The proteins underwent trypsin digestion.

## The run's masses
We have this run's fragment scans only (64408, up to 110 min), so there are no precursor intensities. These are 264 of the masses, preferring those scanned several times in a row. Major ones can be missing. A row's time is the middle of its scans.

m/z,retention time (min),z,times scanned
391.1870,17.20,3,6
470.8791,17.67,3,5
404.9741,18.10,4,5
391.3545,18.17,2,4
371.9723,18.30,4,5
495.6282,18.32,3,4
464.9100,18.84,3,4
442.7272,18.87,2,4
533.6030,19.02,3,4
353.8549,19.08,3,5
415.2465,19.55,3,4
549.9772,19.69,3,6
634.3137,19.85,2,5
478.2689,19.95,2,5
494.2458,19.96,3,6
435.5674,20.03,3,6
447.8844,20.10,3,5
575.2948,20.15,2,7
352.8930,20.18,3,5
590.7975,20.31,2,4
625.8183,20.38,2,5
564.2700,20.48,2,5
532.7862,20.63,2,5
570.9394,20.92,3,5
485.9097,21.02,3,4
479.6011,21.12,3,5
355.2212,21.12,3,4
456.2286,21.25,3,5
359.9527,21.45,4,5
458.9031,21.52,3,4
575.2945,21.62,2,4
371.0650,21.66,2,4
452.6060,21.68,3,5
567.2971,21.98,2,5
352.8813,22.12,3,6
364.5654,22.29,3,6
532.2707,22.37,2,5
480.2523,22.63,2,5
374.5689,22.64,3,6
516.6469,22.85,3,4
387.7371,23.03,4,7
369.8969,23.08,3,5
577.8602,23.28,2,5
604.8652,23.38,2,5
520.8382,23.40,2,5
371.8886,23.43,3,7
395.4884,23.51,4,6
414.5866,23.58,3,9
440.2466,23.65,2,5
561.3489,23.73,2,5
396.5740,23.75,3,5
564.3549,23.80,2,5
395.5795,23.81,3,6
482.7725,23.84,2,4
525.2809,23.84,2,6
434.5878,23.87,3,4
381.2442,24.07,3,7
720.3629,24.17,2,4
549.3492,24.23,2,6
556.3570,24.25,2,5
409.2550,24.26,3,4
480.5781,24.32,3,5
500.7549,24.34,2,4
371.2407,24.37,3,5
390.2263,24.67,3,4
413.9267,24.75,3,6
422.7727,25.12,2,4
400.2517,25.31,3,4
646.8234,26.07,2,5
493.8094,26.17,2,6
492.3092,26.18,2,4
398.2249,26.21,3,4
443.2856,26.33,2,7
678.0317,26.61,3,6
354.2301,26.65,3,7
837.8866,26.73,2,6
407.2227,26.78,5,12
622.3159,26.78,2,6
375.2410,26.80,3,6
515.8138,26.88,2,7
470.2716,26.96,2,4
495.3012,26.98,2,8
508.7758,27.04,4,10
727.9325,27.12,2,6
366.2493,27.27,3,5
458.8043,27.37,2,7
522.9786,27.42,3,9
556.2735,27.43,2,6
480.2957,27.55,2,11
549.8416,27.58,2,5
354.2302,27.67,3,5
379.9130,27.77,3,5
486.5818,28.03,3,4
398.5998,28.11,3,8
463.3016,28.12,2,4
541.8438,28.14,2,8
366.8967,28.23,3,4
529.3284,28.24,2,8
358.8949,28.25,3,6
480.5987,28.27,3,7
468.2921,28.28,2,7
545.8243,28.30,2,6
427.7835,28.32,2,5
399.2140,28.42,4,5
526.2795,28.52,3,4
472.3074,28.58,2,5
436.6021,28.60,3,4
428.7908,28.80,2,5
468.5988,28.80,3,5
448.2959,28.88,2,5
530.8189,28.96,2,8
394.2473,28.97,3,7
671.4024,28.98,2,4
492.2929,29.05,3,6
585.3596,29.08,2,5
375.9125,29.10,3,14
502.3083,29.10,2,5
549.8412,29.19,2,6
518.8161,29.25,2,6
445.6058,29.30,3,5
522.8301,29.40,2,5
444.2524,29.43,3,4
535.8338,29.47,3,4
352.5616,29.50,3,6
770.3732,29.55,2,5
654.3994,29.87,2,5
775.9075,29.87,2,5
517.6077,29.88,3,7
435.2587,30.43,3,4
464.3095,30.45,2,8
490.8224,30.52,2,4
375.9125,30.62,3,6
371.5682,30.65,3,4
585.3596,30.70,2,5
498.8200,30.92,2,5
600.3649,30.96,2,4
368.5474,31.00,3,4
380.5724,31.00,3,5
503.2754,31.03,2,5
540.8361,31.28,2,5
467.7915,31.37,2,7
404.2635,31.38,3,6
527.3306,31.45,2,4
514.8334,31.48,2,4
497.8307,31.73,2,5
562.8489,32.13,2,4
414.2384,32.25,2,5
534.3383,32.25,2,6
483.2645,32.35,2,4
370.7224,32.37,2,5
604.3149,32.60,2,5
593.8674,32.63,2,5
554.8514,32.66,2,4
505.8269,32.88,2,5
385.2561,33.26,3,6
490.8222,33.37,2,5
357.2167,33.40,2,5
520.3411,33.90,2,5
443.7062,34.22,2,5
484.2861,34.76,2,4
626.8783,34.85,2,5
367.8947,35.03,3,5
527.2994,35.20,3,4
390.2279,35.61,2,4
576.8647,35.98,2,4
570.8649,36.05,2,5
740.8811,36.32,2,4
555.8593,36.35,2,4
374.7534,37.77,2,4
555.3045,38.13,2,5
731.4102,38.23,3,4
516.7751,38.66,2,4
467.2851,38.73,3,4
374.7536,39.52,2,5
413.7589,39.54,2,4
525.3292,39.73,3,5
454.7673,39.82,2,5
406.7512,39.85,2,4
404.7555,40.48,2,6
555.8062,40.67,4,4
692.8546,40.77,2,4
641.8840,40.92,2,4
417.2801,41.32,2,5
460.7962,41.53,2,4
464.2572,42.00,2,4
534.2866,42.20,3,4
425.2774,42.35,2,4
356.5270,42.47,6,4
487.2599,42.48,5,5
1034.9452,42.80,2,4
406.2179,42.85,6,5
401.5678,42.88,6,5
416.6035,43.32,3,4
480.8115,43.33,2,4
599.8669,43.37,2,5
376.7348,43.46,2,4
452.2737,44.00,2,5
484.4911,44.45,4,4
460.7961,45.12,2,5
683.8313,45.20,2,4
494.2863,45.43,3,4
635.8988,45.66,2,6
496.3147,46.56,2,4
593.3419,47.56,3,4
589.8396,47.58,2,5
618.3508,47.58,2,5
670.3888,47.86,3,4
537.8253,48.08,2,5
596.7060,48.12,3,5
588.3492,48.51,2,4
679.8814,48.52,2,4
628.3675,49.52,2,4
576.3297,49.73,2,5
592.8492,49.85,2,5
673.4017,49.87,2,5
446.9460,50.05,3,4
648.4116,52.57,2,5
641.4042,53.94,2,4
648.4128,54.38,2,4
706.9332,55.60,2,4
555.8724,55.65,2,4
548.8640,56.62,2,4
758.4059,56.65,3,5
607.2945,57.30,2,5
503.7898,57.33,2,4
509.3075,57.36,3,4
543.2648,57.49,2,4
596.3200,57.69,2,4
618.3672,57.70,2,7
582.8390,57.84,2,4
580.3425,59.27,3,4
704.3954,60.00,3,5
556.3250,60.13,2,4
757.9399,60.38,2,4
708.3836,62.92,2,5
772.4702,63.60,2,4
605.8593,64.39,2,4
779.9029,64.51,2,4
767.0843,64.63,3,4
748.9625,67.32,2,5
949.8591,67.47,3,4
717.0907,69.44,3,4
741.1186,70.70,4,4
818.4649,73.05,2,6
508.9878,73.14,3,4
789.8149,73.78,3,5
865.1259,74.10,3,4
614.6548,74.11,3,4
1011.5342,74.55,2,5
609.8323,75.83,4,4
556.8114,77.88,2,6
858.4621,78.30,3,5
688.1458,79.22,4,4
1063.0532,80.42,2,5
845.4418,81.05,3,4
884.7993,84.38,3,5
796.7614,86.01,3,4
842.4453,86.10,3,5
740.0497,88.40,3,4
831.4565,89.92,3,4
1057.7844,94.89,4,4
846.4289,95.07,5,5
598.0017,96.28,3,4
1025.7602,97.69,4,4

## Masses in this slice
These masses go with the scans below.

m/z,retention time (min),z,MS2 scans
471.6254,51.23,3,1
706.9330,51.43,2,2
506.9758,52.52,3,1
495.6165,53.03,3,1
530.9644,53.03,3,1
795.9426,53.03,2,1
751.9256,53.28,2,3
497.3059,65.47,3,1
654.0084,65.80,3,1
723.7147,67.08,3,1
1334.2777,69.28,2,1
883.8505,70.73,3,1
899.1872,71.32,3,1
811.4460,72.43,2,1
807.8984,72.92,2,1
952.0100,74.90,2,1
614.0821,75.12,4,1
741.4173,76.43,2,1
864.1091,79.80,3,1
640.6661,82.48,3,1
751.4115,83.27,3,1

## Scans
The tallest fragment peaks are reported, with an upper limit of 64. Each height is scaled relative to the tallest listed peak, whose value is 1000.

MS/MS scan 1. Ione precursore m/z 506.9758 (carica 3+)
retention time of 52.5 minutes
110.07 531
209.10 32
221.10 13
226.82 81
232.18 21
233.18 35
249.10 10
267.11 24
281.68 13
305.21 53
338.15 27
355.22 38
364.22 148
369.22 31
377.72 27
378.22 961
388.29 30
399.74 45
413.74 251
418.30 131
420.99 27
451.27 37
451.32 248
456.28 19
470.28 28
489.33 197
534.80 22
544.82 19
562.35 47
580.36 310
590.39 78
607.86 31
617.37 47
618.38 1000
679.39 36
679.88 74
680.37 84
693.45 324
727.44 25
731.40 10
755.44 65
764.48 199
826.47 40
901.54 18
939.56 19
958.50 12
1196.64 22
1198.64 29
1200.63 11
Assignment: (tmtpro)-LAEHALEK(tmtpro)
Reliability: 99%
Explained peaks: 451.32 -> y1; 580.36 -> y2; 693.45 -> y3; 764.48 -> y4; 901.54 -> y5; 451.27 -> y5++; 418.30 -> b1; 489.33 -> b2; 618.38 -> b3; 755.44 -> b4; 378.22 -> b4++; 826.47 -> b5; 413.74 -> b5++; 939.56 -> b6; 470.28 -> b6++; 534.80 -> b7++; 562.35 -> y2-H2O; 281.68 -> y2-H2O++; 369.22 -> b4-H2O++; 590.39 -> a3; 727.44 -> a4; 209.10 -> int HA; 249.10 -> int EH-H2O; 267.11 -> int EH; 338.15 -> int AEH; 110.07 -> imm. H; 305.21 -> whole tag

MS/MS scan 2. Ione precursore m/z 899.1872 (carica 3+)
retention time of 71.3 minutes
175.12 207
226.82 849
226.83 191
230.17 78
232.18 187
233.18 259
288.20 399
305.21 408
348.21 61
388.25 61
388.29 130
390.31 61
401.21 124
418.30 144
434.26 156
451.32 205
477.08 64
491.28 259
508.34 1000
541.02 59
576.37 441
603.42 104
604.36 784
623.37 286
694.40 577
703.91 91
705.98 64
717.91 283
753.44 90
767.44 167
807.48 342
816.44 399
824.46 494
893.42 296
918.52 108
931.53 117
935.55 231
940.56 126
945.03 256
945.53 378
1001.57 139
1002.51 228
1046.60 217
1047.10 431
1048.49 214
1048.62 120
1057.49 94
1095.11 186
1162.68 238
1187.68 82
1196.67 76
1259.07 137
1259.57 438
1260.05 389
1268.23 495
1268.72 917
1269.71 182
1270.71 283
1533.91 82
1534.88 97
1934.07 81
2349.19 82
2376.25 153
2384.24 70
Assignment: (tmtpro)-T(fo)GIPDADK(tmtpro)VNIQIADGK(tmtpro)
Reliability: 90%
Explained peaks: 451.32 -> y1; 508.34 -> y2; 623.37 -> y3; 694.40 -> y4; 807.48 -> y5; 935.55 -> y6; 1048.62 -> y7; 1162.68 -> y8; 940.56 -> y12++; 1046.60 -> y14++; 434.26 -> b1; 491.28 -> b2; 604.36 -> b3; 816.44 -> b5; 1002.51 -> b7; 717.91 -> b8++; 767.44 -> b9++; 824.46 -> b10++; 945.03 -> b12++; 1001.57 -> b13++; 918.52 -> y6-NH3; 576.37 -> a3; 305.21 -> whole tag; 945.53 -> b12++ iso1; 1047.10 -> y14++ iso1

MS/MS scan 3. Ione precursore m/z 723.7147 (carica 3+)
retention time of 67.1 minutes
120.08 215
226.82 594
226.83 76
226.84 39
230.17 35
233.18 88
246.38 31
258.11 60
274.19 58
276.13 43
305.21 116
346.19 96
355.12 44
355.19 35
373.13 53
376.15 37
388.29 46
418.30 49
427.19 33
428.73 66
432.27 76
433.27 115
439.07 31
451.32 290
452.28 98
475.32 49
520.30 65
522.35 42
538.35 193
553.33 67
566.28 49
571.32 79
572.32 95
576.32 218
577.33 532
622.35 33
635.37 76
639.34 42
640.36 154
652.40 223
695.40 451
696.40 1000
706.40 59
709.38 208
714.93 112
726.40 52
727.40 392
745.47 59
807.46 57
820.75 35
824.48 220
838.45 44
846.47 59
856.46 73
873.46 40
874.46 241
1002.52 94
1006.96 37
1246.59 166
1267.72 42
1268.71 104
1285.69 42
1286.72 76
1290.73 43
Assignment: (tmtpro)-FTSSFQEDVTANSK(tmtpro)
Reliability: 99%
Explained peaks: 451.32 -> y1; 538.35 -> y2; 652.40 -> y3; 824.48 -> y5; 452.28 -> b1; 553.33 -> b2; 640.36 -> b3; 727.40 -> b4; 874.46 -> b5; 1002.52 -> b6; 1246.59 -> b8; 635.37 -> y3-NH3; 706.40 -> y4-NH3; 807.46 -> y5-NH3; 639.34 -> y9-H2O++; 622.35 -> b3-H2O; 709.38 -> b4-H2O; 856.46 -> b5-H2O; 846.47 -> a5; 355.12 -> int QED-H2O; 373.13 -> int QED; 120.08 -> imm. F; 305.21 -> whole tag

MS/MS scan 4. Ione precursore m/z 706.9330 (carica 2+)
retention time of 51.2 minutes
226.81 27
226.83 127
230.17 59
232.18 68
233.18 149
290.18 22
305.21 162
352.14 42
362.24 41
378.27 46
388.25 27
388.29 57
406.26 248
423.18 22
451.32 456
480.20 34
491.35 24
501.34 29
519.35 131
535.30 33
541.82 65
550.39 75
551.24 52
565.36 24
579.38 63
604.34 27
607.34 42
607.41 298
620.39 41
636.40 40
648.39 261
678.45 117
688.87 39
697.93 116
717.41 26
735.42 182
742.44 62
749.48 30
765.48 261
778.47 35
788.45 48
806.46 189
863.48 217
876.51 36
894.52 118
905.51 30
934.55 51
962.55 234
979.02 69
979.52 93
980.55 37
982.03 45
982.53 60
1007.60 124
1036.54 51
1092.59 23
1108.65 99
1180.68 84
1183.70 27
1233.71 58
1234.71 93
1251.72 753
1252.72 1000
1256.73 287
Assignment: (tmtpro)-TLESAGVK(tmtpro)
Reliability: 99%
Explained peaks: 451.32 -> y1; 550.39 -> y2; 607.41 -> y3; 678.45 -> y4; 765.48 -> y5; 894.52 -> y6; 1007.60 -> y7; 406.26 -> b1; 519.35 -> b2; 648.39 -> b3; 735.42 -> b4; 806.46 -> b5; 863.48 -> b6; 962.55 -> b7; 876.51 -> y6-H2O; 501.34 -> b2-H2O; 717.41 -> b4-H2O; 788.45 -> b5-H2O; 378.27 -> a1; 491.35 -> a2; 620.39 -> a3; 778.47 -> a5; 934.55 -> a7; 697.93 -> precursor-H2O++; 305.21 -> whole tag

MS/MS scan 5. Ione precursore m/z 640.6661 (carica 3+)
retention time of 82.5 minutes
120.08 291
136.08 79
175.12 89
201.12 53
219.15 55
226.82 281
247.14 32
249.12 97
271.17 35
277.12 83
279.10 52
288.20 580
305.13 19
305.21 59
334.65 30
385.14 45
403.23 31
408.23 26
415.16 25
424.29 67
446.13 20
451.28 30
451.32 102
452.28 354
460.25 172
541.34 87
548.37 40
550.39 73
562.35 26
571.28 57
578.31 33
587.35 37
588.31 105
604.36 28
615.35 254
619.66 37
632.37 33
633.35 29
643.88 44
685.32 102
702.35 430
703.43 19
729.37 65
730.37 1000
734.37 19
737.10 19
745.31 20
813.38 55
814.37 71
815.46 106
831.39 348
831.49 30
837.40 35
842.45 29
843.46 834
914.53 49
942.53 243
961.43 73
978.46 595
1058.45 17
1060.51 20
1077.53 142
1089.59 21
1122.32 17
Assignment: (tmtpro)-FYN(deam)LVFENQGDLR
Reliability: 99%
Explained peaks: 175.12 -> y1; 288.20 -> y2; 403.23 -> y3; 460.25 -> y4; 588.31 -> y5; 702.35 -> y6; 831.39 -> y7; 978.46 -> y8; 1077.53 -> y9; 452.28 -> b1; 615.35 -> b2; 730.37 -> b3; 843.46 -> b4; 942.53 -> b5; 1089.59 -> b6; 271.17 -> y2-NH3; 571.28 -> y5-NH3; 685.32 -> y6-NH3; 813.38 -> y7-H2O; 814.37 -> y7-NH3; 961.43 -> y8-NH3; 1060.51 -> y9-NH3; 424.29 -> a1; 587.35 -> a2; 815.46 -> a4; 914.53 -> a5; 219.15 -> int VF-CO; 247.14 -> int VF; 249.12 -> int FE-CO; 277.12 -> int FE; 279.10 -> int YN(deam); 415.16 -> int NQGD; 120.08 -> imm. F; 136.08 -> imm. Y; 305.21 -> whole tag

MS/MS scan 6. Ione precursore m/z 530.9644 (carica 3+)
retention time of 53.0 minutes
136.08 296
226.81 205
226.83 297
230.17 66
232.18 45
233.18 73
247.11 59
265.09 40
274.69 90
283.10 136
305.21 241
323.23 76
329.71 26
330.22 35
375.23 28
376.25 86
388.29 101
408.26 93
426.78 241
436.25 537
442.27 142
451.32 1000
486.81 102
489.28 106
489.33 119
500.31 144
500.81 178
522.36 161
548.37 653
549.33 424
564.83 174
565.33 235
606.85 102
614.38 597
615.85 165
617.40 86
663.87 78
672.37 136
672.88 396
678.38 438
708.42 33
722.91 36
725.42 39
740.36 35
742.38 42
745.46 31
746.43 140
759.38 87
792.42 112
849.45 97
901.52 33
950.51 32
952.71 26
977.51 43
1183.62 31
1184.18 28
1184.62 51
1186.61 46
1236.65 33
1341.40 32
Assignment: (tmtpro)-MIENGQYK(tmtpro)
Reliability: 99%
Explained peaks: 451.32 -> y1; 614.38 -> y2; 436.25 -> b1; 678.38 -> b3; 792.42 -> b4; 849.45 -> b5; 977.51 -> b6; 725.42 -> y3-NH3; 408.26 -> a1; 136.08 -> imm. Y; 305.21 -> whole tag

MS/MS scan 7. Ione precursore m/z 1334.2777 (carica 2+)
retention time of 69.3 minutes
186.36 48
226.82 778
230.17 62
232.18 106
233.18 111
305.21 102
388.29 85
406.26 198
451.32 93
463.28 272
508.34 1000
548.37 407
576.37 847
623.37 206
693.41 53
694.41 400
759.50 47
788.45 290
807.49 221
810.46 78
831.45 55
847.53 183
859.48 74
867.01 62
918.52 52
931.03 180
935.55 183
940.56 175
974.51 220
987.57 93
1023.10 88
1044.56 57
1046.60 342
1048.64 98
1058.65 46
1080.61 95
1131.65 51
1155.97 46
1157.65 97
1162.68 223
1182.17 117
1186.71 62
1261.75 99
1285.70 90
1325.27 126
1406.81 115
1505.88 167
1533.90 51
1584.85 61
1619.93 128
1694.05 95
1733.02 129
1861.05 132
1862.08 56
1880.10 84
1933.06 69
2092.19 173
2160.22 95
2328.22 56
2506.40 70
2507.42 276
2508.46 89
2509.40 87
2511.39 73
Compared with scan 2, the neutral mass is about 28.00 Da lighter. The peaks in common include that scan's y3, y4, y5, y6, y7, y8, y12++ and y14++. Shifted by that mass: scan 2's b1 to 406.26, b2 to 463.28, b3 to 576.37, b5 to 788.45, b7 to 974.51.
Assignment: (tmtpro)-TGIPDADK(tmtpro)VNIQIADGK(tmtpro)
Reliability: 99%
Explained peaks: 451.32 -> y1; 508.34 -> y2; 623.37 -> y3; 694.41 -> y4; 807.49 -> y5; 935.55 -> y6; 1048.64 -> y7; 1162.68 -> y8; 1261.75 -> y9; 1694.05 -> y10; 847.53 -> y10++; 1880.10 -> y12; 940.56 -> y12++; 2092.19 -> y14; 1046.60 -> y14++; 1131.65 -> y16++; 406.26 -> b1; 463.28 -> b2; 576.37 -> b3; 788.45 -> b5; 859.48 -> b6; 974.51 -> b7; 1406.81 -> b8; 1505.88 -> b9; 1619.93 -> b10; 810.46 -> b10++; 1733.02 -> b11; 867.01 -> b11++; 1861.05 -> b12; 931.03 -> b12++; 987.57 -> b13++; 1023.10 -> b14++; 2160.22 -> b15; 1080.61 -> b15++; 918.52 -> y6-NH3; 1862.08 -> y12-H2O; 548.37 -> a3; 1325.27 -> precursor-H2O++; 759.50 -> int K(tmtpro)VNI; 831.45 -> int PDADK(tmtpro); 305.21 -> whole tag

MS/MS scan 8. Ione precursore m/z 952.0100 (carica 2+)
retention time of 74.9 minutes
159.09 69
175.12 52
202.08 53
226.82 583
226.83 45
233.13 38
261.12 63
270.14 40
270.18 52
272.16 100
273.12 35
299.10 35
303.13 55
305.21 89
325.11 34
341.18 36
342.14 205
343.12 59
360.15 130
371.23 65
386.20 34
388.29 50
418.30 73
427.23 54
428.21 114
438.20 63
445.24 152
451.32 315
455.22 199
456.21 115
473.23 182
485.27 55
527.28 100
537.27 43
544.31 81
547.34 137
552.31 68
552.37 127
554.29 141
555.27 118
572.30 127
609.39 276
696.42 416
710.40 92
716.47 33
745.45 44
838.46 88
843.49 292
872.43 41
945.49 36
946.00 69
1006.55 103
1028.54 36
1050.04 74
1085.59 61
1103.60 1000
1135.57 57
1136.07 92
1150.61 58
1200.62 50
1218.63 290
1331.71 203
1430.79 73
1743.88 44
Assignment: SNTGLVIDPYFSGTK(tmtpro)
Reliability: 99%
Explained peaks: 451.32 -> y1; 552.37 -> y2; 609.39 -> y3; 696.42 -> y4; 843.49 -> y5; 1006.55 -> y6; 1103.60 -> y7; 552.31 -> y7++; 1218.63 -> y8; 1331.71 -> y9; 1430.79 -> y10; 202.08 -> b2; 303.13 -> b3; 360.15 -> b4; 473.23 -> b5; 572.30 -> b6; 1085.59 -> y7-H2O; 1200.62 -> y8-H2O; 342.14 -> b4-H2O; 343.12 -> b4-NH3; 455.22 -> b5-H2O; 456.21 -> b5-NH3; 554.29 -> b6-H2O; 555.27 -> b6-NH3; 445.24 -> a5; 544.31 -> a6; 233.13 -> int PY-CO; 261.12 -> int PY; 270.18 -> int GLV; 272.16 -> int TGL; 273.12 -> int NTG; 371.23 -> int TGLV; 386.20 -> int NTGL; 305.21 -> whole tag

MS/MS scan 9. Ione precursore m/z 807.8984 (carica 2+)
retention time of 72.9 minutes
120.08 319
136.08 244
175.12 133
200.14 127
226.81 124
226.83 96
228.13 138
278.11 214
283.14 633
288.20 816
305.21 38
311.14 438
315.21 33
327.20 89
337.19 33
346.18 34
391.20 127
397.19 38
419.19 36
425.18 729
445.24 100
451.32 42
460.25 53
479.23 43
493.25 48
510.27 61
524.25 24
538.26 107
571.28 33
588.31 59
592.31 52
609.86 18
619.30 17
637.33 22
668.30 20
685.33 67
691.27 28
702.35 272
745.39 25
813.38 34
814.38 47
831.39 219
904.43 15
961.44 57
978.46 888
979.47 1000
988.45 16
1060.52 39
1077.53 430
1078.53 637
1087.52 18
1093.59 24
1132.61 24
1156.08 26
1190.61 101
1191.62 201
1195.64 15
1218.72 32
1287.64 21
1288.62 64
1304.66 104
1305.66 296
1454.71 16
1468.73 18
Compared with scan 5, the neutral mass is about 305.19 Da lighter. The peaks in common include that scan's y1, y2, y4, y5, y6, y7, y8 and y9. Moved by the same mass: that scan's b3 to 425.18, b4 to 538.26, b5 to 637.33.
Assignment: FYNLVFENQGDLR
Reliability: 99%
Explained peaks: 175.12 -> y1; 288.20 -> y2; 460.25 -> y4; 588.31 -> y5; 702.35 -> y6; 831.39 -> y7; 978.46 -> y8; 1077.53 -> y9; 1190.61 -> y10; 1304.66 -> y11; 311.14 -> b2; 425.18 -> b3; 538.26 -> b4; 637.33 -> b5; 571.28 -> y5-NH3; 685.33 -> y6-NH3; 813.38 -> y7-H2O; 961.44 -> y8-NH3; 1287.64 -> y11-NH3; 283.14 -> a2; 397.19 -> a3; 510.27 -> a4; 200.14 -> int NL-CO; 228.13 -> int NL; 278.11 -> int YN; 327.20 -> int NLV; 391.20 -> int YNL; 120.08 -> imm. F; 136.08 -> imm. Y; 979.47 -> y8 iso1

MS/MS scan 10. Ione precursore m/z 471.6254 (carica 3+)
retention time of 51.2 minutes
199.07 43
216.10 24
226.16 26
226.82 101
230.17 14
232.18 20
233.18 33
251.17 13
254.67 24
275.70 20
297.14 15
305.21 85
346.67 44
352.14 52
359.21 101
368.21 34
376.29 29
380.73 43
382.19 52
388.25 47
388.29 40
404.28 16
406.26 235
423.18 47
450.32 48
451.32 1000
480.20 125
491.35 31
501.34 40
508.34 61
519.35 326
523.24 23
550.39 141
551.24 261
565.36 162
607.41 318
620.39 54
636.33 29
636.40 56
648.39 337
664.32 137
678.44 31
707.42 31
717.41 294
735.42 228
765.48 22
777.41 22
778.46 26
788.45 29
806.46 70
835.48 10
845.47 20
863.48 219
The same neutral mass as scan 4, in a different charge state and at about the same time. The peaks in common include that scan's b4, b5, b6, y1, y2, y3, y4 and y5.
Assignment: (tmtpro)-TLESAGVK(tmtpro)
Reliability: 99%
Explained peaks: 451.32 -> y1; 226.16 -> y1++; 550.39 -> y2; 275.70 -> y2++; 607.41 -> y3; 678.44 -> y4; 765.48 -> y5; 406.26 -> b1; 519.35 -> b2; 648.39 -> b3; 735.42 -> b4; 806.46 -> b5; 863.48 -> b6; 501.34 -> b2-H2O; 717.41 -> b4-H2O; 788.45 -> b5-H2O; 845.47 -> b6-H2O; 491.35 -> a2; 620.39 -> a3; 707.42 -> a4; 778.46 -> a5; 835.48 -> a6; 216.10 -> int SAG; 305.21 -> whole tag

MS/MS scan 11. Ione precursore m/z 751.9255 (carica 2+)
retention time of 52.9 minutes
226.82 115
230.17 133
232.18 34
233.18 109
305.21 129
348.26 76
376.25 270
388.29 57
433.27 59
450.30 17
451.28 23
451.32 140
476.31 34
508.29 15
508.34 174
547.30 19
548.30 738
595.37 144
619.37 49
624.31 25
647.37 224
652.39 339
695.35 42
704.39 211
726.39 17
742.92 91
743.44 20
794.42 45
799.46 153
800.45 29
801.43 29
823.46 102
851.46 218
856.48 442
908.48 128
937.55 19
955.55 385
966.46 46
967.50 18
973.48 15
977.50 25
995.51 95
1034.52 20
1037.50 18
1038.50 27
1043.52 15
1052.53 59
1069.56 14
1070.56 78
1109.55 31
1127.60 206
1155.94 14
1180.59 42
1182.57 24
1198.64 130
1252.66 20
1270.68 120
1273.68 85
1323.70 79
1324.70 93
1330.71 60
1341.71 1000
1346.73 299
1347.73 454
Assignment: (tmtpro)-AGDVGFGSGK(tmtpro)
Reliability: 99%
Explained peaks: 451.32 -> y1; 508.34 -> y2; 595.37 -> y3; 652.39 -> y4; 799.46 -> y5; 856.48 -> y6; 955.55 -> y7; 1127.60 -> y9; 376.25 -> b1; 433.27 -> b2; 548.30 -> b3; 647.37 -> b4; 704.39 -> b5; 851.46 -> b6; 908.48 -> b7; 995.51 -> b8; 1052.53 -> b9; 937.55 -> y7-H2O; 977.50 -> b8-H2O; 1034.52 -> b9-H2O; 348.26 -> a1; 619.37 -> a4; 823.46 -> a6; 742.92 -> precursor-H2O++; 305.21 -> whole tag

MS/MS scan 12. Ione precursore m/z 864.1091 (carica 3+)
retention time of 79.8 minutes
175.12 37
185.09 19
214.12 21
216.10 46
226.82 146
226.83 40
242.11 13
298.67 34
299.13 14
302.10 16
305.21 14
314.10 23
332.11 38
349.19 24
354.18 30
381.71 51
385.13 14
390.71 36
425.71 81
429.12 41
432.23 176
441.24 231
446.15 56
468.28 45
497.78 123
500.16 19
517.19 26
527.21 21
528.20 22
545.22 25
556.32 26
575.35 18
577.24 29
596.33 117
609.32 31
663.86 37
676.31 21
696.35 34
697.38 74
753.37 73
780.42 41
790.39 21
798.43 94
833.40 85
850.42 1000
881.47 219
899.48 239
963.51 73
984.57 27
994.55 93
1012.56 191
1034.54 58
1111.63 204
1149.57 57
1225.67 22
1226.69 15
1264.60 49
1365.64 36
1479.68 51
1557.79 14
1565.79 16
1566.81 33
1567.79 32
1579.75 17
Assignment: (tmtpro)-YQTTTIVNTDDAIPGSGMFVR
Reliability: 99%
Explained peaks: 175.12 -> y1; 609.32 -> y5; 696.35 -> y6; 753.37 -> y7; 850.42 -> y8; 425.71 -> y8++; 963.51 -> y9; 1034.54 -> y10; 1149.57 -> y11; 1264.60 -> y12; 1365.64 -> y13; 1479.68 -> y14; 468.28 -> b1; 596.33 -> b2; 697.38 -> b3; 798.43 -> b4; 899.48 -> b5; 1012.56 -> b6; 1111.63 -> b7; 1225.67 -> b8; 833.40 -> y8-NH3; 780.42 -> b4-H2O; 881.47 -> b5-H2O; 994.55 -> b6-H2O; 984.57 -> a6; 214.12 -> int VN; 216.10 -> int NT; 242.11 -> int PGS; 299.13 -> int PGSG; 302.10 -> int DDA; 314.10 -> int TDD-H2O; 332.11 -> int TDD; 446.15 -> int NTDD; 577.24 -> int PGSGMF; 305.21 -> whole tag

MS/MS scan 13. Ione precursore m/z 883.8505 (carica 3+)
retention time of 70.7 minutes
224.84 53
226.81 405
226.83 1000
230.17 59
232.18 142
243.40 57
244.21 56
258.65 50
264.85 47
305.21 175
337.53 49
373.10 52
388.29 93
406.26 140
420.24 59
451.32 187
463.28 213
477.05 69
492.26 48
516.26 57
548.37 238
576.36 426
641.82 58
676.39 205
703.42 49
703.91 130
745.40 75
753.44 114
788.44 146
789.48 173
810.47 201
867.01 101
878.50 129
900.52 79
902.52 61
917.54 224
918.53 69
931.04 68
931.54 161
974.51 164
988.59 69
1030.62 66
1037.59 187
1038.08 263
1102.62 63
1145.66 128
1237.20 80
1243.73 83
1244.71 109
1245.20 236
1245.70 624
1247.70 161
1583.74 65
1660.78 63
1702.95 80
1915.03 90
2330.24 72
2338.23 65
Against scan 7, this peptide measures about 18.01 Da lighter. The peaks in common include that scan's b2, b3, b5, b7, b10++, b11++, b12++ and y1. Moved by the same mass: scan 7's y4 to 676.39, y5 to 789.48, y6 to 917.54, y7 to 1030.62, y9 to 1243.73.
Assignment: (tmtpro)-TGIPDADK(tmtpro)VNIQIAD(-h2o)GK(tmtpro)
Reliability: 85%
Explained peaks: 451.32 -> y1; 676.39 -> y4; 789.48 -> y5; 917.54 -> y6; 1030.62 -> y7; 1243.73 -> y9; 931.54 -> y12++; 1037.59 -> y14++; 406.26 -> b1; 463.28 -> b2; 576.36 -> b3; 788.44 -> b5; 974.51 -> b7; 703.91 -> b8++; 753.44 -> b9++; 810.47 -> b10++; 867.01 -> b11++; 931.04 -> b12++; 900.52 -> y6-NH3; 548.37 -> a3; 305.21 -> whole tag; 1038.08 -> y14++ iso1

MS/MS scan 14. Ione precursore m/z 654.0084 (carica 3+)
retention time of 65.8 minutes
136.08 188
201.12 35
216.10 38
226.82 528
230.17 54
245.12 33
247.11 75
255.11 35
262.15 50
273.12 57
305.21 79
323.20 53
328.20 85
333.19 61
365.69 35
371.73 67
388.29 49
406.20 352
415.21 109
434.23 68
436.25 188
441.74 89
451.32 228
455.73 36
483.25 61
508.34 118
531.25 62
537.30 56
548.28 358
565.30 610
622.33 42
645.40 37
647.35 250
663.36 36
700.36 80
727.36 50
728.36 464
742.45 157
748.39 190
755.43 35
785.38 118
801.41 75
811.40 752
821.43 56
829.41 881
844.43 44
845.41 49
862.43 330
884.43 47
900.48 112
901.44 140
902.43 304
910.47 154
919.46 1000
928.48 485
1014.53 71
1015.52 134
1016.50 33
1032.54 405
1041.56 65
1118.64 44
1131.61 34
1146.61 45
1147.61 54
Assignment: (tmtpro)-MEYTVIGNTVNTASR
Reliability: 99%
Explained peaks: 262.15 -> y2; 333.19 -> y3; 434.23 -> y4; 548.28 -> y5; 647.35 -> y6; 748.39 -> y7; 862.43 -> y8; 919.46 -> y9; 1032.54 -> y10; 1131.61 -> y11; 436.25 -> b1; 565.30 -> b2; 728.36 -> b3; 829.41 -> b4; 928.48 -> b5; 1041.56 -> b6; 245.12 -> y2-NH3; 531.25 -> y5-NH3; 365.69 -> y7-H2O++; 844.43 -> y8-H2O; 845.41 -> y8-NH3; 901.44 -> y9-H2O; 902.43 -> y9-NH3; 1014.53 -> y10-H2O; 1015.52 -> y10-NH3; 811.40 -> b4-H2O; 910.47 -> b5-H2O; 537.30 -> a2; 700.36 -> a3; 801.41 -> a4; 900.48 -> a5; 201.12 -> int TV; 216.10 -> int NT; 255.11 -> int GNT-H2O; 273.12 -> int GNT; 136.08 -> imm. Y; 305.21 -> whole tag

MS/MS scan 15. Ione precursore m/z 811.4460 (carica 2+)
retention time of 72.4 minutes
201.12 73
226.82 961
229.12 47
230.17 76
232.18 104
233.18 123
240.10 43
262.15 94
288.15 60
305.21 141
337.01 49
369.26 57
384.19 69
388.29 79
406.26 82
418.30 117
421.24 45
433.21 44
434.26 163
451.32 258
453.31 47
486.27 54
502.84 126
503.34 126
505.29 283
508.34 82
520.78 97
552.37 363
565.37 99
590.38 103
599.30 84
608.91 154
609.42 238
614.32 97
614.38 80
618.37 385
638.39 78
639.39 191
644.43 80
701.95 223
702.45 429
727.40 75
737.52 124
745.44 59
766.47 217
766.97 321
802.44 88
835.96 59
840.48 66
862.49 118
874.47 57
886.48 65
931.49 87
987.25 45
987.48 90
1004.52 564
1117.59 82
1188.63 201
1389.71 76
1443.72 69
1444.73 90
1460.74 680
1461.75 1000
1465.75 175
Assignment: (tmtpro)-EAIPFLQQESR
Reliability: 98%
Explained peaks: 262.15 -> y2; 1004.52 -> y8; 1117.59 -> y9; 1188.63 -> y10; 434.26 -> b1; 505.29 -> b2; 618.37 -> b3; 862.49 -> b5; 987.48 -> y8-NH3; 406.26 -> a1; 590.38 -> a3; 802.44 -> precursor-H2O++; 486.27 -> int PFLQ; 305.21 -> whole tag
Probable second peptide in the scan: (tmtpro)-HGDIFGHEFMGEVVETGK(tmtpro)DVK(tmtpro) (4+, m/z 811.69): 451.32 -> y1; 614.32 -> b3; 727.40 -> b4; 874.47 -> b5; 931.49 -> b6

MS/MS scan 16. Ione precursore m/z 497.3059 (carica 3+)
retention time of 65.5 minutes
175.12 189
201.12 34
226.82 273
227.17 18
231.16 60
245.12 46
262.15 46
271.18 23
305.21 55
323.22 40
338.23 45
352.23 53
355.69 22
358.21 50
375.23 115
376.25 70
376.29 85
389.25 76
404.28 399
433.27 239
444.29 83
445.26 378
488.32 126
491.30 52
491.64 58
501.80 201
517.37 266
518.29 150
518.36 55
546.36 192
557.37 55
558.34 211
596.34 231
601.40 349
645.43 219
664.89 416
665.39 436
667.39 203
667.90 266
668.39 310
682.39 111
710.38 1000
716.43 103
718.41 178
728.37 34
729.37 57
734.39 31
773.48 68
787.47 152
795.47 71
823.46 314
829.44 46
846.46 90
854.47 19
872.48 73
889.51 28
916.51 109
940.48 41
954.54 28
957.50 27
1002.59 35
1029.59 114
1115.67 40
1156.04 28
Assignment: (tmtpro)-RIEADLLLSR
Reliability: 99%
Explained peaks: 175.12 -> y1; 262.15 -> y2; 375.23 -> y3; 488.32 -> y4; 601.40 -> y5; 716.43 -> y6; 787.47 -> y7; 916.51 -> y8; 1029.59 -> y9; 231.16 -> b1++; 352.23 -> b3++; 889.51 -> b5; 445.26 -> b5++; 1002.59 -> b6; 501.80 -> b6++; 1115.67 -> b7; 558.34 -> b7++; 245.12 -> y2-NH3; 358.21 -> y3-NH3; 557.37 -> b2-NH3; 872.48 -> b5-NH3; 491.30 -> precursor-H2O+++; 305.21 -> whole tag; 491.64 -> precursor-H2O+++ iso1
Probable second peptide in the scan: (tmtpro)-VIQQSIETIR (3+, m/z 497.63): 389.25 -> y3; 517.37 -> b2; 518.29 -> y4; 645.43 -> b3; 718.41 -> y6; 773.48 -> b4; 846.46 -> y7

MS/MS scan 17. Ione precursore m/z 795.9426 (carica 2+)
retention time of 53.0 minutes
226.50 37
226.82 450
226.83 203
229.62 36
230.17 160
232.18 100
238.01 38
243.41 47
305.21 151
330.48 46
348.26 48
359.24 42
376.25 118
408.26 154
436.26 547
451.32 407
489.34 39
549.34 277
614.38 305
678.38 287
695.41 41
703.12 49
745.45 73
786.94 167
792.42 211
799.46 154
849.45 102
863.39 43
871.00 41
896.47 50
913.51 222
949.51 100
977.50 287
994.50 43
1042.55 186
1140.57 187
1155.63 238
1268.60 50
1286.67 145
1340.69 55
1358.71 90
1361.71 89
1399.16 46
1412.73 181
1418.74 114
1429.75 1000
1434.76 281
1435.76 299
The same neutral mass as scan 6, in a different charge state and at about the same time. The peaks in common include that scan's b1, b3, b4, b5, b6, y1 and y2.
Assignment: (tmtpro)-MIENGQYK(tmtpro)
Reliability: 99%
Explained peaks: 451.32 -> y1; 614.38 -> y2; 799.46 -> y4; 913.51 -> y5; 1042.55 -> y6; 1155.63 -> y7; 436.26 -> b1; 549.34 -> b2; 678.38 -> b3; 792.42 -> b4; 849.45 -> b5; 977.50 -> b6; 1140.57 -> b7; 896.47 -> y5-NH3; 408.26 -> a1; 949.51 -> a6; 786.94 -> precursor-H2O++; 305.21 -> whole tag

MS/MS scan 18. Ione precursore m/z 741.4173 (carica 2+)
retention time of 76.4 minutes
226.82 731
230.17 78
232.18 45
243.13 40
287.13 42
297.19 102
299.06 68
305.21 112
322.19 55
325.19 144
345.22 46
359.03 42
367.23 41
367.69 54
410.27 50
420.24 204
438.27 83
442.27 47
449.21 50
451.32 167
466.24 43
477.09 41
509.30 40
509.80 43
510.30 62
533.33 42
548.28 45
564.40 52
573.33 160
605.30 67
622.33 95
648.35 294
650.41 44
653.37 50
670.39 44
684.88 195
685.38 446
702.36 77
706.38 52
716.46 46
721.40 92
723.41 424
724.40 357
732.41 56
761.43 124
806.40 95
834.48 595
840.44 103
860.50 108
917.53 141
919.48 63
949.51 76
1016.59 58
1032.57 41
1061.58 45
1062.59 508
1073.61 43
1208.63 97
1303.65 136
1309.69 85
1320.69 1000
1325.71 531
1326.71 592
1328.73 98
Assignment: (tmtpro)-DIDIVGVGSFR
Reliability: 99%
Explained peaks: 322.19 -> y2; 466.24 -> y4; 622.33 -> y6; 721.40 -> y7; 834.48 -> y8; 949.51 -> y9; 1062.59 -> y10; 420.24 -> b1; 533.33 -> b2; 648.35 -> b3; 761.43 -> b4; 860.50 -> b5; 917.53 -> b6; 1016.59 -> b7; 1073.61 -> b8; 449.21 -> y4-NH3; 548.28 -> y5-NH3; 605.30 -> y6-NH3; 732.41 -> precursor-H2O++; 305.21 -> whole tag

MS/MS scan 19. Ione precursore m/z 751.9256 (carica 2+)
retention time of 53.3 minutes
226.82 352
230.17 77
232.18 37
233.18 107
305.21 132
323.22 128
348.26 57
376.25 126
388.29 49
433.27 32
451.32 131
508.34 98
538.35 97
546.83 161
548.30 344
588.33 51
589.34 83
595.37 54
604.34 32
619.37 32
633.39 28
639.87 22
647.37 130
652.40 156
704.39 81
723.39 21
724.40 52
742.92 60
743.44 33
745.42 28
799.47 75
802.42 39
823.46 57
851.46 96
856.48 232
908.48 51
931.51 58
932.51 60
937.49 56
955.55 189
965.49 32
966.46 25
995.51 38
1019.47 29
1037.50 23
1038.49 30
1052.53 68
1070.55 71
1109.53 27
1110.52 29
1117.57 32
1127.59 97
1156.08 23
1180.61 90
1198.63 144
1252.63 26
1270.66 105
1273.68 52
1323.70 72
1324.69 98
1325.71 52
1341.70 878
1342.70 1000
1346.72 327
Same precursor as scan 11 and at about the same time. Shared peaks include that scan's y1, y2, y3, y4, y5, y6, y7 and y9.
Assignment: (tmtpro)-AGDVGFGSGK(tmtpro)
Reliability: 99%
Explained peaks: 451.32 -> y1; 508.34 -> y2; 595.37 -> y3; 652.40 -> y4; 799.47 -> y5; 856.48 -> y6; 955.55 -> y7; 1127.59 -> y9; 376.25 -> b1; 433.27 -> b2; 548.30 -> b3; 647.37 -> b4; 704.39 -> b5; 851.46 -> b6; 908.48 -> b7; 995.51 -> b8; 1052.53 -> b9; 348.26 -> a1; 619.37 -> a4; 823.46 -> a6; 742.92 -> precursor-H2O++; 305.21 -> whole tag

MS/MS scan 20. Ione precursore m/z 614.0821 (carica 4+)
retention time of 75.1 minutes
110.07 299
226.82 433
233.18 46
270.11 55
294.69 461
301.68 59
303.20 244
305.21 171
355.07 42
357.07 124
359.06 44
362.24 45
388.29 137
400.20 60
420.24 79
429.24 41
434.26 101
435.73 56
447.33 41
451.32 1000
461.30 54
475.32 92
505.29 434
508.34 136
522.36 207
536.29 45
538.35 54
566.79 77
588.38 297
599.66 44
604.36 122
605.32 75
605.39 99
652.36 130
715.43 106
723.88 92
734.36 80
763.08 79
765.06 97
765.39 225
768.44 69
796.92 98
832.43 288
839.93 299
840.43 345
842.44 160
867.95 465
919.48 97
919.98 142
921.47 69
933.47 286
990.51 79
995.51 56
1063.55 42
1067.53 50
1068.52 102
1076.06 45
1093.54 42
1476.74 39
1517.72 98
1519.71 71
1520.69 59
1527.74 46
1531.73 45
Assignment: (tmtpro)-GLEEDAEGLRAFAAMHK(tmtpro)
Reliability: 99%
Explained peaks: 451.32 -> y1; 588.38 -> y2; 294.69 -> y2++; 362.24 -> b1; 475.32 -> b2; 604.36 -> b3; 919.48 -> b6; 796.92 -> b12++; 832.43 -> b13++; 867.95 -> b14++; 933.47 -> b15++; 447.33 -> a2; 110.07 -> imm. H; 305.21 -> whole tag

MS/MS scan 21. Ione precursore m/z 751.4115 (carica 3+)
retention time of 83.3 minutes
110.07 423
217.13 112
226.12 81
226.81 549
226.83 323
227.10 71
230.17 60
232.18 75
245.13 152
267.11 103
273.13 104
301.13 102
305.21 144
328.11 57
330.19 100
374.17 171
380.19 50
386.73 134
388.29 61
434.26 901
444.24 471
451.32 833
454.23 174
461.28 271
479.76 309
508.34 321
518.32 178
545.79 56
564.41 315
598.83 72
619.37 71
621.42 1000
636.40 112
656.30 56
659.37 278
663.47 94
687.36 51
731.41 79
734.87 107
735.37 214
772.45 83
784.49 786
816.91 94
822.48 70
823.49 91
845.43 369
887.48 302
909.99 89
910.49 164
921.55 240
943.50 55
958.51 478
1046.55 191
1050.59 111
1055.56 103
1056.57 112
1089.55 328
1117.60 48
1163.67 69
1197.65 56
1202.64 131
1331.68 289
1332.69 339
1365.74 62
Assignment: (tmtpro)-EPQLDAMLEHYGIK(tmtpro)
Reliability: 99%
Explained peaks: 451.32 -> y1; 564.41 -> y2; 621.42 -> y3; 784.49 -> y4; 921.55 -> y5; 461.28 -> y5++; 1050.59 -> y6; 1163.67 -> y7; 1365.74 -> y9; 909.99 -> y13++; 434.26 -> b1; 659.37 -> b3; 772.45 -> b4; 887.48 -> b5; 958.51 -> b6; 1089.55 -> b7; 1202.64 -> b8; 1331.68 -> b9; 734.87 -> b10++; 226.12 -> int PQ; 267.11 -> int EH; 273.13 -> int HY-CO; 301.13 -> int HY; 380.19 -> int LEH; 454.23 -> int PQLD; 656.30 -> int PQLDAM; 110.07 -> imm. H; 305.21 -> whole tag; 910.49 -> y13++ iso1; 1332.69 -> b9 iso1
Probable second peptide in the scan: (tmtpro)-VNPDDPLPFEWQGK(tmtpro) (3+, m/z 750.74): 508.34 -> y2; 518.32 -> b2; 636.40 -> y3; 822.48 -> y4; 845.43 -> b5; 1055.56 -> b7

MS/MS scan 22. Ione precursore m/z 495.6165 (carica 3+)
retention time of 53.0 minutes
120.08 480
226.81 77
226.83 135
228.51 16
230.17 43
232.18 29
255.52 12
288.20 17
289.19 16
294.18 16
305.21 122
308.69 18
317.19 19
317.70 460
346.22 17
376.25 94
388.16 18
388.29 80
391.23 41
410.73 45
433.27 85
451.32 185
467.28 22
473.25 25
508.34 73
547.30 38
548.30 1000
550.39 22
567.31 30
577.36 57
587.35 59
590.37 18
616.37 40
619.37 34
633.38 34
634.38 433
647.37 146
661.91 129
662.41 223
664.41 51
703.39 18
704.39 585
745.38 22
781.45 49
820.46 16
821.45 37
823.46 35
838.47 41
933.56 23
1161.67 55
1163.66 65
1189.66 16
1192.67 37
Relative to scan 11, the neutral mass is about 18.01 Da lighter. Recurring here: that scan's b1, b2, b3, b4, b5, y1 and y2. Moved by the same mass: scan 11's y3 to 577.36, y4 to 634.38, y5 to 781.45, y6 to 838.47.
Assignment: (tmtpro)-AGDVGFGS(-h2o)GK(tmtpro)
Reliability: 90%
Explained peaks: 451.32 -> y1; 508.34 -> y2; 577.36 -> y3; 289.19 -> y3++; 634.38 -> y4; 317.70 -> y4++; 781.45 -> y5; 391.23 -> y5++; 838.47 -> y6; 376.25 -> b1; 433.27 -> b2; 548.30 -> b3; 647.37 -> b4; 704.39 -> b5; 616.37 -> y4-H2O; 308.69 -> y4-H2O++; 820.46 -> y6-H2O; 821.45 -> y6-NH3; 410.73 -> y6-H2O++; 619.37 -> a4; 120.08 -> imm. F; 305.21 -> whole tag

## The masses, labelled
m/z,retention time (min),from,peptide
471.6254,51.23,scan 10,(tmtpro)-TLESAGVK(tmtpro)
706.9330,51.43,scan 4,(tmtpro)-TLESAGVK(tmtpro)
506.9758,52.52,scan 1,(tmtpro)-LAEHALEK(tmtpro)
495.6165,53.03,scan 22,(tmtpro)-AGDVGFGS(-h2o)GK(tmtpro)
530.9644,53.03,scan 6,(tmtpro)-MIENGQYK(tmtpro)
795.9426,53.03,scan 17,(tmtpro)-MIENGQYK(tmtpro)
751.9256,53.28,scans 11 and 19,(tmtpro)-AGDVGFGSGK(tmtpro)
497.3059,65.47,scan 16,(tmtpro)-RIEADLLLSR
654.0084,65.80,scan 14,(tmtpro)-MEYTVIGNTVNTASR
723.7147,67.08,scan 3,(tmtpro)-FTSSFQEDVTANSK(tmtpro)
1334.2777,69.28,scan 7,(tmtpro)-TGIPDADK(tmtpro)VNIQIADGK(tmtpro)
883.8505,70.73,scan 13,(tmtpro)-TGIPDADK(tmtpro)VNIQIAD(-h2o)GK(tmtpro)
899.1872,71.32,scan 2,(tmtpro)-T(fo)GIPDADK(tmtpro)VNIQIADGK(tmtpro)
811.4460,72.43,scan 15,(tmtpro)-EAIPFLQQESR
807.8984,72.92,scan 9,FYNLVFENQGDLR
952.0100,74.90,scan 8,SNTGLVIDPYFSGTK(tmtpro)
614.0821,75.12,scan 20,(tmtpro)-GLEEDAEGLRAFAAMHK(tmtpro)
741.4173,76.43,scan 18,(tmtpro)-DIDIVGVGSFR
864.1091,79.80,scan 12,(tmtpro)-YQTTTIVNTDDAIPGSGMFVR
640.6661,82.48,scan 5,(tmtpro)-FYN(deam)LVFENQGDLR
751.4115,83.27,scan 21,(tmtpro)-EPQLDAMLEHYGIK(tmtpro)